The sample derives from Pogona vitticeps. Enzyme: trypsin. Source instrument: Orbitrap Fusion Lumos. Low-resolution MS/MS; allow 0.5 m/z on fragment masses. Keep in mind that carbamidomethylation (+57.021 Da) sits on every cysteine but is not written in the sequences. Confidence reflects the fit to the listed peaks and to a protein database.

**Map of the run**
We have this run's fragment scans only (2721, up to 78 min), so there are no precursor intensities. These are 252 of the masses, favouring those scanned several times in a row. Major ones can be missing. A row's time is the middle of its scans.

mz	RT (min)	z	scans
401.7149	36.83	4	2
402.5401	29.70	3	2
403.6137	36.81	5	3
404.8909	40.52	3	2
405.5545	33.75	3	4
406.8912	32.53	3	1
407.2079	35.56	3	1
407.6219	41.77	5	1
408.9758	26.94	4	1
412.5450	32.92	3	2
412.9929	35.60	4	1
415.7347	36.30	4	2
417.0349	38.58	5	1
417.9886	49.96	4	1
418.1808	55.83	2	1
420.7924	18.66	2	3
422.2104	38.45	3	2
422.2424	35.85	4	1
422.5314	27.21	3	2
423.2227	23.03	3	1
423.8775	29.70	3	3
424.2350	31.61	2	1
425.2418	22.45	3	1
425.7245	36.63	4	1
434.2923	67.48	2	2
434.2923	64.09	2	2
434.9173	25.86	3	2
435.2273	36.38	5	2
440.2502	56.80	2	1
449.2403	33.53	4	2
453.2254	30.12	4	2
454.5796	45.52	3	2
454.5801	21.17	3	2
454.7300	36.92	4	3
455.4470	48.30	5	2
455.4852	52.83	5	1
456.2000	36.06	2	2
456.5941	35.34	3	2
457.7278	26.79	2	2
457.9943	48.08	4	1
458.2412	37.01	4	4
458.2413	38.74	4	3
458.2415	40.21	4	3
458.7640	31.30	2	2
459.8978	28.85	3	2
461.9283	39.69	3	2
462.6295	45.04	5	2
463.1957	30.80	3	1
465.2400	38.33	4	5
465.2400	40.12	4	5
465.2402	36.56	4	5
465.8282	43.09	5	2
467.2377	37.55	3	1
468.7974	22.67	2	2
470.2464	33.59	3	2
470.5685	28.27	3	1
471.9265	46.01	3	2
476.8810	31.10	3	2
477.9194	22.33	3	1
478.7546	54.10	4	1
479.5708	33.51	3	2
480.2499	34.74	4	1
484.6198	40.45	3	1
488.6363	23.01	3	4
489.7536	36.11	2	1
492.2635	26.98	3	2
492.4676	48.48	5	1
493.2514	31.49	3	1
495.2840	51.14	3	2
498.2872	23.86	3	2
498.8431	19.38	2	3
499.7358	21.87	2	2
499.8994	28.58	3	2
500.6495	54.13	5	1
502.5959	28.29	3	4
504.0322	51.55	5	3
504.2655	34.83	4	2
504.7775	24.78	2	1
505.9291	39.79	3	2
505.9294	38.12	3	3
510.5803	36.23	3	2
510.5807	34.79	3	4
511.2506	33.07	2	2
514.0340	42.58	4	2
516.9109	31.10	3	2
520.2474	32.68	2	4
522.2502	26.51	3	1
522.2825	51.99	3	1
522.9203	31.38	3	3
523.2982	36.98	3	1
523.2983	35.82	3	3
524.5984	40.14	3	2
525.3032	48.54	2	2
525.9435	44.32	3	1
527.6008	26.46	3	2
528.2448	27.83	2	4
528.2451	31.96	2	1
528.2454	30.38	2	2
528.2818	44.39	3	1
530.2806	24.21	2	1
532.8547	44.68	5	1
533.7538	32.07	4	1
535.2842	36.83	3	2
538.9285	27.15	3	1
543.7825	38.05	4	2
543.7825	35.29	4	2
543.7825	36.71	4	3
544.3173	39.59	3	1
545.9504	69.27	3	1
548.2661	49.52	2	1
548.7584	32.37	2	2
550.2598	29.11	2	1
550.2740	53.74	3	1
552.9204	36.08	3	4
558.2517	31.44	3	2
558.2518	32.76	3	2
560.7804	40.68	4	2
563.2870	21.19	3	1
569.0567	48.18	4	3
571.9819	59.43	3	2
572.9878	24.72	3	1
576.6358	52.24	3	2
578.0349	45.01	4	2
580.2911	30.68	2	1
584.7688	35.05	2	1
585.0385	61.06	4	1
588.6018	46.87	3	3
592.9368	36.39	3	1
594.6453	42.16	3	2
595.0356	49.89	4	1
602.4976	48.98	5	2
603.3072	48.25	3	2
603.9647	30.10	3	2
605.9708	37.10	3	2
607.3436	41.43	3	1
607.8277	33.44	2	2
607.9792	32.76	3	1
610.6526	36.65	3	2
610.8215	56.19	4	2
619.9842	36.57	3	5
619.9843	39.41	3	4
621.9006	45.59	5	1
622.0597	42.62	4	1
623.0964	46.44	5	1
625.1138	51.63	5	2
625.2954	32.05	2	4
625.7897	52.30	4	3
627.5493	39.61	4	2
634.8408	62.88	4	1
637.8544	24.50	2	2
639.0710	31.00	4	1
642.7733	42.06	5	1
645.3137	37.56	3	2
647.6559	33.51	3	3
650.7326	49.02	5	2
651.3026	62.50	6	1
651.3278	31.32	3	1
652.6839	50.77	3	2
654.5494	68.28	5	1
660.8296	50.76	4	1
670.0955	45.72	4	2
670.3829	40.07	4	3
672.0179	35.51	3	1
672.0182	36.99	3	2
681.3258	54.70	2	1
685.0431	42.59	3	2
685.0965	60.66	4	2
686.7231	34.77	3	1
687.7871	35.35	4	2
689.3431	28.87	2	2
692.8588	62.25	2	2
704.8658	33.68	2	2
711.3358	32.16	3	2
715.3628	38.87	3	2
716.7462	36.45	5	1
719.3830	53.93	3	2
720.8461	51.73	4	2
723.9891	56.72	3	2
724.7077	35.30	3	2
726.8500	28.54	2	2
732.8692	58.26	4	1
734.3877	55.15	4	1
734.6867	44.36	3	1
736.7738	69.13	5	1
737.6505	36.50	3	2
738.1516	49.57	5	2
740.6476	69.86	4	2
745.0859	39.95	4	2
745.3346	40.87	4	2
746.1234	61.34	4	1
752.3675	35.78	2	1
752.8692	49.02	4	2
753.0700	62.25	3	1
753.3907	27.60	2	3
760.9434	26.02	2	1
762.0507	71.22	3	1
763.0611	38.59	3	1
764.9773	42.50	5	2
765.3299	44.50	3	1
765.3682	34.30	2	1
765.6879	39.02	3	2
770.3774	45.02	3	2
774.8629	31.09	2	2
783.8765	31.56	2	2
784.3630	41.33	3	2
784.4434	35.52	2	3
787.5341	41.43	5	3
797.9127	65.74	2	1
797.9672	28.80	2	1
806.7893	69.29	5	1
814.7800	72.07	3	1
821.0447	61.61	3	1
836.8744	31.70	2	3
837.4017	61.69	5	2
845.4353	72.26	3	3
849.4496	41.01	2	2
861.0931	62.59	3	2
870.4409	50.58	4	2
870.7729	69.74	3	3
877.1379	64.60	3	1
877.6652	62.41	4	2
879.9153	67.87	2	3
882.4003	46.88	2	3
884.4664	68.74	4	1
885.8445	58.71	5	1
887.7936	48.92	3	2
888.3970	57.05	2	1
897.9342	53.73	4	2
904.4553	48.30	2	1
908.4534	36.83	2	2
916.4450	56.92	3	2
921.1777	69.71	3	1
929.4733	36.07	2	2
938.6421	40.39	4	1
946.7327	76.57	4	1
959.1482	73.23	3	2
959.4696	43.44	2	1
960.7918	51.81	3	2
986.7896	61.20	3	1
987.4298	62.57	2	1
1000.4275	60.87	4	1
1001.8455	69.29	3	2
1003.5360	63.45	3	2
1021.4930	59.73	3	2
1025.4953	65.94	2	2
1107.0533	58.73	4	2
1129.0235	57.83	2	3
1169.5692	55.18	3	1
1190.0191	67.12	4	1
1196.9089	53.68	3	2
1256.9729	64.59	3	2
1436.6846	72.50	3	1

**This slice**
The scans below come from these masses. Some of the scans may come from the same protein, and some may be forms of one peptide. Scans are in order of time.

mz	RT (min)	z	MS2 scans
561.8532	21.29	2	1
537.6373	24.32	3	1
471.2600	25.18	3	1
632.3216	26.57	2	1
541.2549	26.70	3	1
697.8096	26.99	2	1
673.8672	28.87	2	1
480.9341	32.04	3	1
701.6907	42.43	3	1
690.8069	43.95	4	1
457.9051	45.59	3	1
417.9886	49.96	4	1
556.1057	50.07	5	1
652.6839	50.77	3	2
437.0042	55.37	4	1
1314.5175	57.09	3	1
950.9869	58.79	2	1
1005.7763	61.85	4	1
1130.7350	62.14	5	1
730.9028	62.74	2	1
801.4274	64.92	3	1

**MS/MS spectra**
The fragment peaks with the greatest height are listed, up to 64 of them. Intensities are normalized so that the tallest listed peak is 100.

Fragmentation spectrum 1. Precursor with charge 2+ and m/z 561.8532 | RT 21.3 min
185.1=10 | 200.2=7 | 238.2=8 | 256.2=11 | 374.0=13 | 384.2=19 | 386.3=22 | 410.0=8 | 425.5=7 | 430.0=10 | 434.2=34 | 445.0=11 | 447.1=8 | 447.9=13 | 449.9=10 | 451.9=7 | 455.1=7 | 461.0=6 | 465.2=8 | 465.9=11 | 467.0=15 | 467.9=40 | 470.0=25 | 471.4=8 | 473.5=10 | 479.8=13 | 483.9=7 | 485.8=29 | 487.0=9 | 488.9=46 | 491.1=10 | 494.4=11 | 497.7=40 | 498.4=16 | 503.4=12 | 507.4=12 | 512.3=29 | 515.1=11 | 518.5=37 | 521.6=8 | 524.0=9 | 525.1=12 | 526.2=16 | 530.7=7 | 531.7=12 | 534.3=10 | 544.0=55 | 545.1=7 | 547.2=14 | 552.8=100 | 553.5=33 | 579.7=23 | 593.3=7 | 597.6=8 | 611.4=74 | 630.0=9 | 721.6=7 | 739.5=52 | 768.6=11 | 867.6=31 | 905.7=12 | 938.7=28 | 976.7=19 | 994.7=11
Plausible peptides:
1. SPAKKPKPAAK (confident, 99%)
Labelled peaks: 185.1 [b2], 200.2 [y2-H2O], 238.2 [b3-H2O], 256.2 [b3], 384.2 [b4], 386.3 [y4], 434.2 [y8++], 470.0 [y9++], 488.9 [b10++], 512.3 [b5], 518.5 [y10++], 552.8 [precursor-H2O++], 593.3 [y6-H2O], 611.4 [y6], 721.6 [y7-H2O], 739.5 [y7], 867.6 [y8], 905.7 [b9], 938.7 [y9], 976.7 [b10]

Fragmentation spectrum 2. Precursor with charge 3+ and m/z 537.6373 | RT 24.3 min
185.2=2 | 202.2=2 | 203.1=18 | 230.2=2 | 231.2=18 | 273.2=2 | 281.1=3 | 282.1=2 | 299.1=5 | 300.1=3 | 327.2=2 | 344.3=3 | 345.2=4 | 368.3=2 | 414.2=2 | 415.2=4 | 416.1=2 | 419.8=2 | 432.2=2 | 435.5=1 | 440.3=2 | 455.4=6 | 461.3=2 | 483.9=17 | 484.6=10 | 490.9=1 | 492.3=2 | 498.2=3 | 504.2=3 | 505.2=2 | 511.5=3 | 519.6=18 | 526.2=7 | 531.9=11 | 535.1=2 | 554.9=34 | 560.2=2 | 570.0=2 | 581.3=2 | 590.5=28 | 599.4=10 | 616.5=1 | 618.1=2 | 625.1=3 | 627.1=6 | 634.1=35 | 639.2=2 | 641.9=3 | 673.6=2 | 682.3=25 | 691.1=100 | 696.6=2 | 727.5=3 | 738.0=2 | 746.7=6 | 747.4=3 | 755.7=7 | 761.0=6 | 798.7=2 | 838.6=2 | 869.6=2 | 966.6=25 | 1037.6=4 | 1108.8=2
Plausible peptides:
1. TENSAAAPAAKPKRAK (confident, 99%)
Labelled peaks: 203.1 [a2], 231.2 [b2], 327.2 [b3-H2O], 345.2 [b3], 415.2 [b4-NH3], 416.1 [b4-NH3 M+1], 432.2 [b4], 483.9 [y9++], 519.6 [y10++], 531.9 [precursor-H2O+++], 554.9 [y11++], 590.5 [y12++], 599.4 [y5], 634.1 [y13++], 682.3 [y14-H2O++ or y14-NH3++], 691.1 [y14++], 727.5 [y6], 755.7 [y15++], 798.7 [y7], 869.6 [y8], 966.6 [y9], 1037.6 [y10], 1108.8 [y11]

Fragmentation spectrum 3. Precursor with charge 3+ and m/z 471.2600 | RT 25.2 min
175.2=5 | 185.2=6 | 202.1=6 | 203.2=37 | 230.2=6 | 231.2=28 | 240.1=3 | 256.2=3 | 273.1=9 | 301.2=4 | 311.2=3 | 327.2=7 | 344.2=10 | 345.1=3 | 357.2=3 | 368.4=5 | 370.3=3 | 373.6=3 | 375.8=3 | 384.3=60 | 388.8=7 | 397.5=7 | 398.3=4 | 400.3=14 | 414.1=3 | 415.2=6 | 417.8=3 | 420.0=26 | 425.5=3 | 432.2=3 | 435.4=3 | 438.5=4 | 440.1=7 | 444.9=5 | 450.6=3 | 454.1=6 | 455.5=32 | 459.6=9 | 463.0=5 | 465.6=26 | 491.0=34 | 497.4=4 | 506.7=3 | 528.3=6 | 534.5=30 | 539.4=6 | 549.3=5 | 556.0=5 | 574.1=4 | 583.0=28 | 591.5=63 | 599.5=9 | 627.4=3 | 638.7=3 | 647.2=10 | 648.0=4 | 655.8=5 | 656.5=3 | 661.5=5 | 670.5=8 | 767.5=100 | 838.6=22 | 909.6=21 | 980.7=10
Compared with scan 2, this peptide measures about 199.13 Da lighter. Shared peaks include scan 2's b2 and b4. Shifted by that mass, divided by the ion's charge: scan 2's y5 to 400.3 (y3 here), y7 to 599.5 (y5 here), y8 to 670.5 (y6 here), y9 to 767.5 (y7 here), y9++ to 384.3 (y7++ here).
Plausible peptides:
1. TENSAAAPAAKPKR (confident, 99%)
Labelled peaks: 175.2 [y1], 203.2 [a2], 231.2 [b2], 327.2 [b3-H2O], 384.3 [y7++], 400.3 [y3], 415.2 [b4-NH3], 420.0 [y8++], 432.2 [b4], 455.5 [y9++], 465.6 [precursor-H2O+++], 491.0 [y10++], 534.5 [y11++], 591.5 [y12++], 599.5 [y5], 670.5 [y6], 767.5 [y7], 838.6 [y8], 909.6 [y9], 980.7 [y10]

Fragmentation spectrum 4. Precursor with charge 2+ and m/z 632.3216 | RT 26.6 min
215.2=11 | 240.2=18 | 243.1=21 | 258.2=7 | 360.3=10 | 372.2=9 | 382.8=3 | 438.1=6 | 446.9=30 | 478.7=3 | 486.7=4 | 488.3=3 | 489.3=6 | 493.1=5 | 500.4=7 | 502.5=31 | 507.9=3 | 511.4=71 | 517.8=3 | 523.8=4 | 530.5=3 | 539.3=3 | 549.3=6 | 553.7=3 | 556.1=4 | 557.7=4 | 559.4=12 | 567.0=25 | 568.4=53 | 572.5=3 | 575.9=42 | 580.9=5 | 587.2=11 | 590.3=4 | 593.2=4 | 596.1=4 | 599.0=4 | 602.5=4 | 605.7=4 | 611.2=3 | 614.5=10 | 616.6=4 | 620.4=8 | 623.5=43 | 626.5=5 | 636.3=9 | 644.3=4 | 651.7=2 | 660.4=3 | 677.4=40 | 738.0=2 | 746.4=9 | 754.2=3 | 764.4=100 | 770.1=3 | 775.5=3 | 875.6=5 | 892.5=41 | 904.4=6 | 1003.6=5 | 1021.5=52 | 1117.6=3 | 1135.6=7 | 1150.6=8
Plausible peptides: none found

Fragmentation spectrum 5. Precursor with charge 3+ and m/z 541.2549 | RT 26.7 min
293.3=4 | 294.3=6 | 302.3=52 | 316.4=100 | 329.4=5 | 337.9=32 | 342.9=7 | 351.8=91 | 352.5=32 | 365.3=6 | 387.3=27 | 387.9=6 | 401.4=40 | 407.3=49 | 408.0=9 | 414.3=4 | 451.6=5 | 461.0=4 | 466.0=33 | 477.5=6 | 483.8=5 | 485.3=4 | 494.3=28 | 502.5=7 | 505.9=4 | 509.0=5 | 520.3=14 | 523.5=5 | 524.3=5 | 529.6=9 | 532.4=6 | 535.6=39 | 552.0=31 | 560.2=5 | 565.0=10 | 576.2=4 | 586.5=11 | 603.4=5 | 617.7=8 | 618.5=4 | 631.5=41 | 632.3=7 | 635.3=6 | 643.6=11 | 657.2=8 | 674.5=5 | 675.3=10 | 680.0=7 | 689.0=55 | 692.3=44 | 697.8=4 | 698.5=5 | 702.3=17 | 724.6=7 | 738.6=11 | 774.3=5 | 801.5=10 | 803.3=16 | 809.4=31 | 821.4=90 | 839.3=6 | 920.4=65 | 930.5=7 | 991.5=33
Plausible peptides:
1. ARHEHAVEGDCNVK (confident, 99%)
Labelled peaks: 316.4 [b5++], 351.8 [b6++], 365.3 [b3], 401.4 [b7++], 461.0 [y8++], 466.0 [b8++], 494.3 [b4 or b9++], 520.3 [y4], 535.6 [precursor-H2O+++], 552.0 [b10++], 565.0 [y10++], 603.4 [a5], 631.5 [b5 or b11++], 635.3 [y5], 675.3 [y6-NH3], 689.0 [b12++], 692.3 [y6], 697.8 [y12++], 702.3 [b6], 738.6 [b13++], 801.5 [b7], 803.3 [y7-H2O], 821.4 [y7], 920.4 [y8], 930.5 [b8], 991.5 [y9]

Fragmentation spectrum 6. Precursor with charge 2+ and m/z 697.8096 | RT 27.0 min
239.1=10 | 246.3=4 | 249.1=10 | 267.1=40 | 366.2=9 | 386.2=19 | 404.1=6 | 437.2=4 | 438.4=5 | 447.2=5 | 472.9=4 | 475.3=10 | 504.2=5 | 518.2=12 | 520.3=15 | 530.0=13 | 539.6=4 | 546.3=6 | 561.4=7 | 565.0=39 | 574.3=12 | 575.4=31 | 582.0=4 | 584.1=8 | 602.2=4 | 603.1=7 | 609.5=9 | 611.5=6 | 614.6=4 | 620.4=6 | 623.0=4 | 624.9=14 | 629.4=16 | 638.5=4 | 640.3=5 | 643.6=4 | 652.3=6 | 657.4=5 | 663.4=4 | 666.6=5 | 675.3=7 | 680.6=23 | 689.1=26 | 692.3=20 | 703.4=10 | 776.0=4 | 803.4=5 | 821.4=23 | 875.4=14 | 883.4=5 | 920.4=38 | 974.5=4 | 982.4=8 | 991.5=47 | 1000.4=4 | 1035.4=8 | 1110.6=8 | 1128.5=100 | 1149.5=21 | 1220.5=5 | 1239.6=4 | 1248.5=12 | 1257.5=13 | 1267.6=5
Relative to scan 5, the neutral mass is about 227.14 Da lighter. Shared peaks include that scan's y4, y6, y7, y8, y9 and y10++. Shifted by that mass, divided by the ion's charge: scan 5's b6 to 475.3 (b4 here), b7 to 574.3 (b5 here), b8 to 703.4 (b6 here), b12++ to 575.4 (b10++ here), b13++ to 624.9 (b11++ here).
Plausible peptides:
1. HEHAVEGDCNVK (confident, 99%)
Labelled peaks: 239.1 [a2], 246.3 [y2], 249.1 [b2-H2O], 267.1 [b2], 386.2 [b3-H2O], 404.1 [b3], 447.2 [a4], 475.3 [b4], 518.2 [b9++], 520.3 [y4], 546.3 [a5], 565.0 [y10++], 574.3 [b5], 575.4 [b10++], 624.9 [b11++], 629.4 [y11++], 689.1 [precursor-H2O++], 692.3 [y6], 703.4 [b6], 803.4 [y7-H2O], 821.4 [y7], 875.4 [b8], 920.4 [y8], 974.5 [y9-NH3], 991.5 [y9], 1035.4 [b9], 1110.6 [y10-H2O], 1128.5 [y10], 1149.5 [b10], 1220.5 [a11], 1239.6 [y11-H2O], 1248.5 [b11], 1257.5 [y11]

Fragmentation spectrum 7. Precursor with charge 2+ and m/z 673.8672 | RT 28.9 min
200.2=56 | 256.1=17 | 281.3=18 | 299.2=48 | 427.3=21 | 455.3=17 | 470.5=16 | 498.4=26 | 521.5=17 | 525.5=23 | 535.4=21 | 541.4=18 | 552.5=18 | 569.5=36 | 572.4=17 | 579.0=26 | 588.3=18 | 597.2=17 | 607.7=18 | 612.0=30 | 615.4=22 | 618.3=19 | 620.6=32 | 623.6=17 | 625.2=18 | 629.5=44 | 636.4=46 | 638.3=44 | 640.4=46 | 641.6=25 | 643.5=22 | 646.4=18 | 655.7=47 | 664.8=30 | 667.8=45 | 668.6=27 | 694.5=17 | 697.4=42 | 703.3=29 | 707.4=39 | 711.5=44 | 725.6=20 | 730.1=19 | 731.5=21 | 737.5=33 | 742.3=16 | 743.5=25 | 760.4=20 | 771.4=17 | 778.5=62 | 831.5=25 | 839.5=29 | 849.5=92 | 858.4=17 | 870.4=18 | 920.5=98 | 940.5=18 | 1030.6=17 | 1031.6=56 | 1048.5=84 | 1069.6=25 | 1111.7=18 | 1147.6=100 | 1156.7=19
Plausible peptides:
1. AKVQAAAAKTESTA (confident, 99%)
Labelled peaks: 200.2 [b2], 281.3 [b3-H2O], 299.2 [b3], 427.3 [b4], 498.4 [b5], 535.4 [b11++], 541.4 [a6], 569.5 [b6], 579.0 [b12++], 629.5 [b13++ or y13-H2O++], 636.4 [y6], 638.3 [y13++], 640.4 [b7], 641.6 [b7 M+1], 664.8 [precursor-H2O++], 694.5 [b8-NH3], 707.4 [y7], 711.5 [b8], 778.5 [y8], 831.5 [y9-H2O], 839.5 [b9], 849.5 [y9], 920.5 [y10], 940.5 [b10], 1030.6 [y11-H2O], 1048.5 [y11], 1069.6 [b11], 1147.6 [y12], 1156.7 [b12]

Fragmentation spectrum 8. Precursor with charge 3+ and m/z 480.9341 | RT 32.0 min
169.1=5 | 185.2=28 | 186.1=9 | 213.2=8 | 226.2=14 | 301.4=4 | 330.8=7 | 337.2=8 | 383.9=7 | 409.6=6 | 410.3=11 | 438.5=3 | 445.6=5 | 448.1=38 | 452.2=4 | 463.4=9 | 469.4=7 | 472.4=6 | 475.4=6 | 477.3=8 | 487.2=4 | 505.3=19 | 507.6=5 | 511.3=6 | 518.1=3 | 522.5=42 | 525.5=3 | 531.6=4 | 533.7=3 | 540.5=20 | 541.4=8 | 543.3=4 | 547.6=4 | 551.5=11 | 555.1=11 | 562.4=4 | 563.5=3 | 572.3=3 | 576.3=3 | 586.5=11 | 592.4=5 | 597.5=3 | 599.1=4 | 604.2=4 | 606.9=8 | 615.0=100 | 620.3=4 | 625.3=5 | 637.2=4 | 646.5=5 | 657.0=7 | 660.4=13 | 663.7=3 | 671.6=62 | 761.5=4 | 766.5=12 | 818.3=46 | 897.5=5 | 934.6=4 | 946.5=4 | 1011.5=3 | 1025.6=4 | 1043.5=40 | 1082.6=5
Plausible peptides:
1. VLGKPKPEEMNAK (confident, 99%)
Labelled peaks: 185.2 [a2], 213.2 [b2], 448.1 [y12+++], 463.4 [y4], 477.3 [b5-H2O], 522.5 [y9++], 555.1 [b10++], 586.5 [y10++], 592.4 [y5], 615.0 [y11++], 671.6 [y12++], 818.3 [y7], 946.5 [y8], 1043.5 [y9]

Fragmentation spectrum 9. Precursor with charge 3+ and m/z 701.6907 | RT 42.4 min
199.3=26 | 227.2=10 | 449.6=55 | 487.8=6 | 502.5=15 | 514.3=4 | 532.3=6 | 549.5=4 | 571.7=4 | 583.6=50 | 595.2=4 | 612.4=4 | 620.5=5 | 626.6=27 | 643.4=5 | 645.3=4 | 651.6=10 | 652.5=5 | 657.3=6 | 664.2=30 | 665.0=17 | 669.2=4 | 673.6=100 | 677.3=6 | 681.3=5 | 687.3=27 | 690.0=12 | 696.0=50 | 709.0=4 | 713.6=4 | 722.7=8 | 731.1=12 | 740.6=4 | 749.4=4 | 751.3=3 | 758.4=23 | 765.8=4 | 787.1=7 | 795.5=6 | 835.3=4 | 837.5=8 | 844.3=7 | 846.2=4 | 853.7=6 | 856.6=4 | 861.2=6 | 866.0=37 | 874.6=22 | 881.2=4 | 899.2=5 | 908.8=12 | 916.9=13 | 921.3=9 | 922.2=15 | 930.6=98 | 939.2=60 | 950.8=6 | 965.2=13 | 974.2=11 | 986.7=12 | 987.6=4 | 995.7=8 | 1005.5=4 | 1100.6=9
Plausible peptides:
1. LIEGTEDWRPRTGTTQSR (confident, 99%)
Labelled peaks: 199.3 [a2], 227.2 [b2], 449.6 [y11+++], 502.5 [y9++], 514.3 [b5], 583.6 [y15+++], 626.6 [y16+++], 643.4 [b6], 673.6 [y11++], 677.3 [b11++], 696.0 [precursor-H2O+++], 731.1 [y12++], 758.4 [b7], 795.5 [y13++], 874.6 [y15++], 921.3 [b16++], 939.2 [y16++], 965.2 [b17++], 995.7 [y17++], 1100.6 [b9]

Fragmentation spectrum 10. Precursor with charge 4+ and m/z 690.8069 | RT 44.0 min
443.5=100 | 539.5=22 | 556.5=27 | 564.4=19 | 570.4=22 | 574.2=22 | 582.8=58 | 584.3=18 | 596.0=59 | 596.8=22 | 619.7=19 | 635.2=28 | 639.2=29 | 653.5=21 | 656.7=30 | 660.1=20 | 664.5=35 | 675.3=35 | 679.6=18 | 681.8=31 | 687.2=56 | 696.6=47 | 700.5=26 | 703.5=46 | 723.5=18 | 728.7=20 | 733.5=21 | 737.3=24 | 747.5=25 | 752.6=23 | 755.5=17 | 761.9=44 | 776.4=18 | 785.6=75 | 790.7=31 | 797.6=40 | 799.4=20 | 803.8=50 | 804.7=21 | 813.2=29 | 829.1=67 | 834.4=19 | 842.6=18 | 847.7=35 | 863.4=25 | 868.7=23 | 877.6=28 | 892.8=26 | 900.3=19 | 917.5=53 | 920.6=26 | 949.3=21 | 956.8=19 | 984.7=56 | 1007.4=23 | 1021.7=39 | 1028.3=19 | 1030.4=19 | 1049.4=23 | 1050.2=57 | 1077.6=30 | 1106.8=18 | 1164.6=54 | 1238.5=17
Plausible peptides: no peptide assigned

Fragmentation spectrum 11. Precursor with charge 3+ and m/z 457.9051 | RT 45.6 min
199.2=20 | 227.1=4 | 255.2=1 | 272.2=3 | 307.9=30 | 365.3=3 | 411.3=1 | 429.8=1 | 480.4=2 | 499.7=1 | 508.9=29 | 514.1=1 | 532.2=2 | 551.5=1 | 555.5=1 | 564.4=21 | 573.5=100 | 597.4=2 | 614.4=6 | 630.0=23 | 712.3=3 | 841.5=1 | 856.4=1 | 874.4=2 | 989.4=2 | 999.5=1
Against scan 9, this peptide measures about 731.36 Da lighter. Recurring here: scan 9's b2. Shifted by that mass, divided by the ion's charge: that scan's y11++ to 307.9 (y4++ here), y12++ to 365.3 (y5++ here), y15++ to 508.9 (y8++ here), y16++ to 573.5 (y9++ here), y17++ to 630.0 (y10++ here).
Plausible peptides:
1. LIEGTEDWRPR (confident, 99%)
Labelled peaks: 199.2 [a2], 227.1 [b2], 272.2 [y2], 307.9 [y4++], 365.3 [y5++], 480.4 [y7++], 508.9 [y8++], 564.4 [y9-H2O++], 573.5 [y9++], 597.4 [y4-NH3], 614.4 [y4], 630.0 [y10++], 712.3 [y5-NH3]

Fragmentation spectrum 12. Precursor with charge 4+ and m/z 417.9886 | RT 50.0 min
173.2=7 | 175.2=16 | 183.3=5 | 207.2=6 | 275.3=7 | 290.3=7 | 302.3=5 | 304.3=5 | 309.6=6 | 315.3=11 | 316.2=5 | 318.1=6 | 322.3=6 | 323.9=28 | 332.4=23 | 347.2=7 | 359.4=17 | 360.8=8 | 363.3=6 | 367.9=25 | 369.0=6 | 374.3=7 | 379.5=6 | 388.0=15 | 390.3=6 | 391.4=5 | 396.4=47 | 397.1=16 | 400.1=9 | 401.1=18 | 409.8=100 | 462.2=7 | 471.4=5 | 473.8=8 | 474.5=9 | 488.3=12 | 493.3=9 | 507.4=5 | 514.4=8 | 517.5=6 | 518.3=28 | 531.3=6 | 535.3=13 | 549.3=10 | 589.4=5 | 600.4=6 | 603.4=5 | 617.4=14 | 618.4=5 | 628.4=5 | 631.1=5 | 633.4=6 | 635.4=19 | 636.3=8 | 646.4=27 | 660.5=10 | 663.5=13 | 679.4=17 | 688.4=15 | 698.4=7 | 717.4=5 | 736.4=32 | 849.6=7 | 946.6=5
Plausible peptides:
1. SSSFKVSPLTFNVKK (confident, 99%)
Labelled peaks: 175.2 [b2], 275.3 [y2], 374.3 [y3], 473.8 [y8++], 488.3 [y4], 517.5 [y9++], 617.4 [y5-H2O], 631.1 [y11++], 635.4 [y5], 736.4 [y6], 849.6 [y7], 946.6 [y8]

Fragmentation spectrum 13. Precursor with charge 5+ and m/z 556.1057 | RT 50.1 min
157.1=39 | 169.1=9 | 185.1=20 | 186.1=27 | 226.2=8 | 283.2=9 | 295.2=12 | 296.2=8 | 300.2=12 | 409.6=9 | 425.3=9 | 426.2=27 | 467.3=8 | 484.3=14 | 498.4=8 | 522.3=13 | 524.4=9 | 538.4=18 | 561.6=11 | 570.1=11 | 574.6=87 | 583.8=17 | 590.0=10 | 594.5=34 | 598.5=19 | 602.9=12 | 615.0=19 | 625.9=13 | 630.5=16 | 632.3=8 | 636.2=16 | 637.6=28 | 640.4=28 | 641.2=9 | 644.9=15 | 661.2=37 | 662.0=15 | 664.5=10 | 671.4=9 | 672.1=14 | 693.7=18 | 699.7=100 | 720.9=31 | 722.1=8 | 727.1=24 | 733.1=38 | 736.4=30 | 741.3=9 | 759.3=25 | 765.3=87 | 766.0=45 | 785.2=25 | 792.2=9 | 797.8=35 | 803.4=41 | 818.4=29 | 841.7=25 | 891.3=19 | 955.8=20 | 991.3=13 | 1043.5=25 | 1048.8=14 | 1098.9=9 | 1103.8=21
Against scan 8, this peptide measures about 1335.71 Da heavier. The peaks in common include that scan's y7, y9, y9++, y11++ and y12++.
Plausible peptides:
1. ALGQNPTNAEVLKVLGKPKPEEMNAK (confident, 99%)
Labelled peaks: 157.1 [a2], 185.1 [b2], 467.3 [b5-NH3], 484.3 [b5], 522.3 [y9++], 561.6 [y15+++], 594.5 [y16+++], 615.0 [y11++], 637.6 [y17+++], 661.2 [y18+++], 671.4 [y12++], 720.9 [y13++], 733.1 [y20+++], 765.3 [y21+++], 766.0 [b15-H2O++], 785.2 [y14++], 803.4 [b16++ or y22+++], 818.4 [y7], 841.7 [y15++], 891.3 [y16++], 955.8 [y17++], 991.3 [y18++], 1043.5 [y9], 1098.9 [y20++]

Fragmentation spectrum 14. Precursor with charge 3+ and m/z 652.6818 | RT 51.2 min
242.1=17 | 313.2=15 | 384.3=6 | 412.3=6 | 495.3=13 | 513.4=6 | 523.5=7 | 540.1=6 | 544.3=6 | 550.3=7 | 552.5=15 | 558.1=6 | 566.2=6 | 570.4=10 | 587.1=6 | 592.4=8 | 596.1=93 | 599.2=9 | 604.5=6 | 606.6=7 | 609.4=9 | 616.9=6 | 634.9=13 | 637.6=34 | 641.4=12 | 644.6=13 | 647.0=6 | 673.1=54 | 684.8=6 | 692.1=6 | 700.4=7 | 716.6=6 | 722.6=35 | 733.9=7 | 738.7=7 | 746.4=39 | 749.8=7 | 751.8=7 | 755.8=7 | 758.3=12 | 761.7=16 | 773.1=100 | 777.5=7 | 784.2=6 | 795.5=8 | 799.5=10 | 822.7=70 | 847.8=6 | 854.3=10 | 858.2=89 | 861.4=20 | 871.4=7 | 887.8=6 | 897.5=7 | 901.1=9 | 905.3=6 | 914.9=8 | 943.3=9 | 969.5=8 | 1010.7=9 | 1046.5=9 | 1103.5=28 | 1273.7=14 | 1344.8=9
Plausible peptides:
1. AGIAVTVAGLGGKDPVQCSR (confident, 99%)
Labelled peaks: 242.1 [b3], 313.2 [b4], 384.3 [a5], 412.3 [b5], 495.3 [b6-H2O or y8++], 513.4 [b6], 550.3 [y4], 552.5 [y10++], 637.6 [y12++], 673.1 [y13++], 722.6 [y14++], 746.4 [y6], 773.1 [y15++], 822.7 [y16++], 858.2 [y17++], 861.4 [y7], 943.3 [y19++], 1046.5 [y9], 1103.5 [y10], 1273.7 [y12], 1344.8 [y13]

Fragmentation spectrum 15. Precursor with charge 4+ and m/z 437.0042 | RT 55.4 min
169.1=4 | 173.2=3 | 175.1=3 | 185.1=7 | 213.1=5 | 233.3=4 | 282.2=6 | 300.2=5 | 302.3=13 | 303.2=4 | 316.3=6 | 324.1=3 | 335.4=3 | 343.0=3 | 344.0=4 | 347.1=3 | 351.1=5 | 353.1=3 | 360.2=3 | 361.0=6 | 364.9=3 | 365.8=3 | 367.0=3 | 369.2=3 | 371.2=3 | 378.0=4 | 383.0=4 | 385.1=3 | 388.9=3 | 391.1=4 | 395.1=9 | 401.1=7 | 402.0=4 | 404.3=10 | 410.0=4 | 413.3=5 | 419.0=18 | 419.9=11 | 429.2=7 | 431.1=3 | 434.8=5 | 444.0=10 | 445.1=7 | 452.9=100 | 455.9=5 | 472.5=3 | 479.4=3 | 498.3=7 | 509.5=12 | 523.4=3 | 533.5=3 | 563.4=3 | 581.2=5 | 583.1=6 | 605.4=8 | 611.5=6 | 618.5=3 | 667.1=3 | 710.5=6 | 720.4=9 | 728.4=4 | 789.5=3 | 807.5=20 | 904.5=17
Plausible peptides:
1. LVSLPAFLPSDSSKKR (confident, 99%)
Labelled peaks: 175.1 [y1], 185.1 [a2], 213.1 [b2], 282.2 [b3-H2O], 300.2 [b3], 302.3 [y8+++], 404.3 [y7++], 444.0 [y8-H2O++], 452.9 [y8++], 509.5 [y9++], 605.4 [y5], 618.5 [y11++], 710.5 [b7-H2O], 720.4 [y6], 728.4 [b7], 789.5 [y7-H2O], 807.5 [y7], 904.5 [y8]

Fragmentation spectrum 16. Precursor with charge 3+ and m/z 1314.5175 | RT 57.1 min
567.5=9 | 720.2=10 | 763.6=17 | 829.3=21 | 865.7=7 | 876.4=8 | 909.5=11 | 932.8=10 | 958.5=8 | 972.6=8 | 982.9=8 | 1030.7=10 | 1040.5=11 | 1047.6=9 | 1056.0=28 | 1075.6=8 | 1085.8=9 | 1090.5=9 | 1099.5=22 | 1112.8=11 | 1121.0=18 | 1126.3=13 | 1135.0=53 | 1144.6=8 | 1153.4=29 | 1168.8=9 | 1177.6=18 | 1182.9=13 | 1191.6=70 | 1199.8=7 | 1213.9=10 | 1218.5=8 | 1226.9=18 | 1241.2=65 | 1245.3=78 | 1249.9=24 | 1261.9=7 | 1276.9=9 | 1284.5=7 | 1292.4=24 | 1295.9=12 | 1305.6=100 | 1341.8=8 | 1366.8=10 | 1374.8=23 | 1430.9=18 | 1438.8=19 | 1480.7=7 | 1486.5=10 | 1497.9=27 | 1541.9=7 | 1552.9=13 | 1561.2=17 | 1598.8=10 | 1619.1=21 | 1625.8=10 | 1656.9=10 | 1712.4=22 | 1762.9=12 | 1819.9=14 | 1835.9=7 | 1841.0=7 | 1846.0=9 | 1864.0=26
Plausible peptides:
1. CTGSLWDQMDCVPSGTCAVSQDCGNDFRCEESGR (fairly confident, 90%)
Labelled peaks: 720.2 [y6-NH3], 865.7 [y14++], 876.4 [y7-NH3], 958.5 [y16++], 1040.5 [y8], 1153.4 [y20++], 1245.3 [y22++], 1374.8 [y24++], 1486.5 [y12], 1497.9 [y26++], 1619.1 [y28++], 1712.4 [y29++], 1841.0 [y32++]

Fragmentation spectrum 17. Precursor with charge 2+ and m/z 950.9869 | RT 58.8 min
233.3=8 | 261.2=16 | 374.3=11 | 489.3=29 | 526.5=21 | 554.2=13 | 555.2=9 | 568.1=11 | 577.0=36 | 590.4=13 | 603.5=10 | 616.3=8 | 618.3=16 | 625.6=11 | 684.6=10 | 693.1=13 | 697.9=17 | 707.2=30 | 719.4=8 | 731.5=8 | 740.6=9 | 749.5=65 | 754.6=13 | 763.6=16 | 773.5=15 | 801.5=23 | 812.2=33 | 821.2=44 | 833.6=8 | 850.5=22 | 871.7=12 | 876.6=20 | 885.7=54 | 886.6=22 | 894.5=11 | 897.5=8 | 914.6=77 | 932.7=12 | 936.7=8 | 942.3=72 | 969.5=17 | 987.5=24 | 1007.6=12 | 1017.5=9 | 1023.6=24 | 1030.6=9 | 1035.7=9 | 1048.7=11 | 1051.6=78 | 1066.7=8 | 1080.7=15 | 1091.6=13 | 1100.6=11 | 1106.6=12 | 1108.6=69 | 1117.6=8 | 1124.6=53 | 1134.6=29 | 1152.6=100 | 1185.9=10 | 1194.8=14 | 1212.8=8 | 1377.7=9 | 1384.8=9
Plausible peptides:
1. SMAARGNLIHTPYLDEL (confident, 99%)
Labelled peaks: 261.2 [y2], 489.3 [y4], 526.5 [b10++], 577.0 [b11++], 693.1 [y12++], 707.2 [b13++], 731.5 [y6-H2O], 749.5 [y6], 763.6 [b14++], 773.5 [a8], 801.5 [b8], 821.2 [b15++], 850.5 [y7], 885.7 [b16++], 897.5 [b9-NH3], 914.6 [b9], 942.3 [precursor-H2O++], 969.5 [y8-H2O], 987.5 [y8], 1023.6 [a10], 1051.6 [b10], 1100.6 [y9], 1134.6 [b11-H2O], 1152.6 [b11], 1384.8 [y12]

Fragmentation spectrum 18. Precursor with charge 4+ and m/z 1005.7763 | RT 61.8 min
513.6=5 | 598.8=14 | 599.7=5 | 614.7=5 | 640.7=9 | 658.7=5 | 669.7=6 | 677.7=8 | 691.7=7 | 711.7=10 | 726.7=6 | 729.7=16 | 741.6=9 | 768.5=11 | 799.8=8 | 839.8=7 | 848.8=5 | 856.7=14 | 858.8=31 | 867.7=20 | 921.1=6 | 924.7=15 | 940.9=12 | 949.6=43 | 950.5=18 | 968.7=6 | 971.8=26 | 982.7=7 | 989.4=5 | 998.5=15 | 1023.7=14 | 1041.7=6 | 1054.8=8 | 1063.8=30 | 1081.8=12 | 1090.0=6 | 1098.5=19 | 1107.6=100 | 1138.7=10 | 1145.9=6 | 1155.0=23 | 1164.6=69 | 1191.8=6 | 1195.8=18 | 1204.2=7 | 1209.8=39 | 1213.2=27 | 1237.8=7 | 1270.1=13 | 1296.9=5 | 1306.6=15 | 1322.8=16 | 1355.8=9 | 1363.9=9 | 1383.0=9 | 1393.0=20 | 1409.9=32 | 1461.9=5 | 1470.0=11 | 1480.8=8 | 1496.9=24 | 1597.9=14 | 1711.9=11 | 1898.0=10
Plausible peptides:
1. LTPGGKATQAGVGVGDWVLSIDGENTSSLTHIEAQNKIR (confident, 99%)
Labelled peaks: 658.7 [y5], 726.7 [b8], 729.7 [y6], 799.8 [y14++], 856.7 [y15++], 858.8 [y7], 921.1 [y16++], 949.6 [y17++], 971.8 [y8], 982.7 [b11], 1063.8 [y19++], 1081.8 [b12 or b23-H2O++], 1138.7 [b13], 1155.0 [y21-H2O++ or b24++], 1164.6 [b35+++], 1191.8 [y10-H2O], 1209.8 [y10], 1213.2 [y22++], 1237.8 [b14], 1306.6 [y23++ or b27++], 1322.8 [y11], 1363.9 [y24++], 1409.9 [y12 or b16], 1496.9 [y13], 1597.9 [y14], 1711.9 [y15], 1898.0 [y17]

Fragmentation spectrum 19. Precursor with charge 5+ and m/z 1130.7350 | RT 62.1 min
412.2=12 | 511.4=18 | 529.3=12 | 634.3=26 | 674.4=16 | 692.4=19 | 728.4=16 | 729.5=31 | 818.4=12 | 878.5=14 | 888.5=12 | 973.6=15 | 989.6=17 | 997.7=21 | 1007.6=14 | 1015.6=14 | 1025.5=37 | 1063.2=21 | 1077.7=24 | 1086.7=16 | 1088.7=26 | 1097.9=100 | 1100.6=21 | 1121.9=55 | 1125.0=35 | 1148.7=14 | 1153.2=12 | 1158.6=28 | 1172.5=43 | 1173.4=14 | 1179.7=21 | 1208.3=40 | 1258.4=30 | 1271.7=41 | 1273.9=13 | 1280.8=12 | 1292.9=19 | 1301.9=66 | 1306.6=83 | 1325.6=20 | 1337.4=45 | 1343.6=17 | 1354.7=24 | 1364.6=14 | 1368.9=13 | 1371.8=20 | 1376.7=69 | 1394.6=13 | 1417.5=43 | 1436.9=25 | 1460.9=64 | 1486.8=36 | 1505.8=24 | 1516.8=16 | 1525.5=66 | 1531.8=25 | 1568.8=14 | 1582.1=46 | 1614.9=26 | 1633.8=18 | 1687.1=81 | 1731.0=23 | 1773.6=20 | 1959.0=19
Plausible peptides: not identified

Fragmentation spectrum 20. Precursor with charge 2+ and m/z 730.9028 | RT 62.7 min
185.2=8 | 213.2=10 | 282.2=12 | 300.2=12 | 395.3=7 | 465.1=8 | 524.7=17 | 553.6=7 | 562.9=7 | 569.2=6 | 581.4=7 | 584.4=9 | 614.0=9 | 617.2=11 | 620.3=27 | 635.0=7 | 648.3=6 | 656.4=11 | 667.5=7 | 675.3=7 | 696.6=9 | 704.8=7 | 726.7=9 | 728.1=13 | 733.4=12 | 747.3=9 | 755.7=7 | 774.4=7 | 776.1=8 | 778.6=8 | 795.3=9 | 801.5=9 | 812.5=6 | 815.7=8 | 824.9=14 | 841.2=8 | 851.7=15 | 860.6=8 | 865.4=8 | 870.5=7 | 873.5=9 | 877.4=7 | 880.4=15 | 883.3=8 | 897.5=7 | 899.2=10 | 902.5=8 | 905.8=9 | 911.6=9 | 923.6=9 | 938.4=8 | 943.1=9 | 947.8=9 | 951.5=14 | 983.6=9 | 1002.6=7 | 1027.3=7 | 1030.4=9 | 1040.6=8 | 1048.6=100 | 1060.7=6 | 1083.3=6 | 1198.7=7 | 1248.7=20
Against scan 15, the neutral mass is about 284.20 Da lighter. The peaks in common include scan 15's b2 and b3. Moved by the same mass: that scan's y8 to 620.3 (y6 here).
Plausible peptides:
1. LVSLPAFLPSDSSK (confident, 99%)
Labelled peaks: 185.2 [a2], 213.2 [b2], 282.2 [b3-H2O], 300.2 [b3], 395.3 [b4-H2O], 524.7 [y10++], 581.4 [b6], 620.3 [y6], 733.4 [y7], 880.4 [y8], 951.5 [y9], 1048.6 [y10], 1248.7 [y12]

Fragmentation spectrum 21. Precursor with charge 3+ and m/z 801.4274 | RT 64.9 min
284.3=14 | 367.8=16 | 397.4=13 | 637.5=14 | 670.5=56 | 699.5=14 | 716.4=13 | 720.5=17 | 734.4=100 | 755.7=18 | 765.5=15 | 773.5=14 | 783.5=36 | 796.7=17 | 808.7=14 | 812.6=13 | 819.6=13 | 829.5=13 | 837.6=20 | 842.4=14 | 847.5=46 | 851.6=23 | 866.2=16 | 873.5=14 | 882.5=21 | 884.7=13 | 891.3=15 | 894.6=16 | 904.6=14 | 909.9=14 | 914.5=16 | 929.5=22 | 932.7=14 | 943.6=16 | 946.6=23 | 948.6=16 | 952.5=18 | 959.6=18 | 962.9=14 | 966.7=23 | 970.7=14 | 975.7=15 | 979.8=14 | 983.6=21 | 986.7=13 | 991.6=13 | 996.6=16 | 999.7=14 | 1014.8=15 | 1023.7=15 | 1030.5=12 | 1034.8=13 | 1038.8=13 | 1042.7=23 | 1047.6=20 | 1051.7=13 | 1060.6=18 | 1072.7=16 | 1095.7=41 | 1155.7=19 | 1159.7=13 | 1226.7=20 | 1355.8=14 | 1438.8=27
Plausible peptides:
1. ALVILAKGAEEMETVIPTDVM(ox)R (confident, 99%)
Labelled peaks: 284.3 [b3], 367.8 [y6++], 397.4 [b4], 716.4 [y6-H2O], 734.4 [y6], 783.5 [y13++], 837.6 [b9], 847.5 [y7], 929.5 [y8-NH3], 946.6 [y8], 948.6 [b10-H2O], 966.7 [b10], 991.6 [b19++], 1030.5 [y9-NH3], 1047.6 [y9], 1095.7 [b11], 1226.7 [b12], 1355.8 [b13], 1438.8 [b14-H2O]

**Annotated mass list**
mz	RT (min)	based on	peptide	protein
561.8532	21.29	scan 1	SPAKKPKPAAK	H1-0
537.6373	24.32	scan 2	TENSAAAPAAKPKRAK	H1-0
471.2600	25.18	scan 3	TENSAAAPAAKPKR	H1-0
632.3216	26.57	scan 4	not assigned	-
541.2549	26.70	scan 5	ARHEHAVEGDCNVK	AHSG
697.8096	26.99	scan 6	HEHAVEGDCNVK	AHSG
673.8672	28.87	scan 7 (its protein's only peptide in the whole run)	AKVQAAAAKTESTA	RPL4 (rests on one peptide)
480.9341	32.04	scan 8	VLGKPKPEEMNAK	MYL4
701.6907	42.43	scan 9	LIEGTEDWRPRTGTTQSR	PDLIM7
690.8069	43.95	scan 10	not assigned	-
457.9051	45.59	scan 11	LIEGTEDWRPR	PDLIM7
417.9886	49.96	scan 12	SSSFKVSPLTFNVKK	CAVIN2
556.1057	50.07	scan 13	ALGQNPTNAEVLKVLGKPKPEEMNAK	MYL4
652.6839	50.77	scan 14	AGIAVTVAGLGGKDPVQCSR	PARK7
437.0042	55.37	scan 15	LVSLPAFLPSDSSKKR	PDLIM7
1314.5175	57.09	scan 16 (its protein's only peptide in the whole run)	CTGSLWDQMDCVPSGTCAVSQDCGNDFRCEESGR	C8A (rests on one peptide)
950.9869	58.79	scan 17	SMAARGNLIHTPYLDEL	UQCRC2
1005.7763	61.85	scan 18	LTPGGKATQAGVGVGDWVLSIDGENTSSLTHIEAQNKIR	PDLIM7
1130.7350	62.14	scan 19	not assigned	-
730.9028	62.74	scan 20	LVSLPAFLPSDSSK	PDLIM7
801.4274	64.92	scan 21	ALVILAKGAEEMETVIPTDVM(ox)R	PARK7

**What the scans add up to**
- Scans 1, 2 and 3: 3 peptides of Histone H1.0 (H1-0, A0A6J0T411). These scans cover residues 2-17 and 132-142 of its 192 residues.
- Scans 5 and 6: 2 peptides of Alpha-2-HS-glycoprotein (AHSG, A0A6J0V3W9). These scans cover residues 105-118 of its 351 residues.
- Scans 8 and 13: 2 peptides of Calglandulin (MYL4, A0A6J0U2I0). These scans cover residues 80-105 of its 193 residues.
- Scans 9, 11, 15, 18 and 20: 5 peptides of PDZ and LIM domain protein 7 (PDLIM7, A0ABM5FKV2). These scans cover residues 36-74 and 194-227 of its 520 residues.
- Scans 14 and 21: 2 peptides of protein deglycase (PARK7, A0A6J0U6X8). These scans cover residues 6-27 and 29-48 of its 189 residues.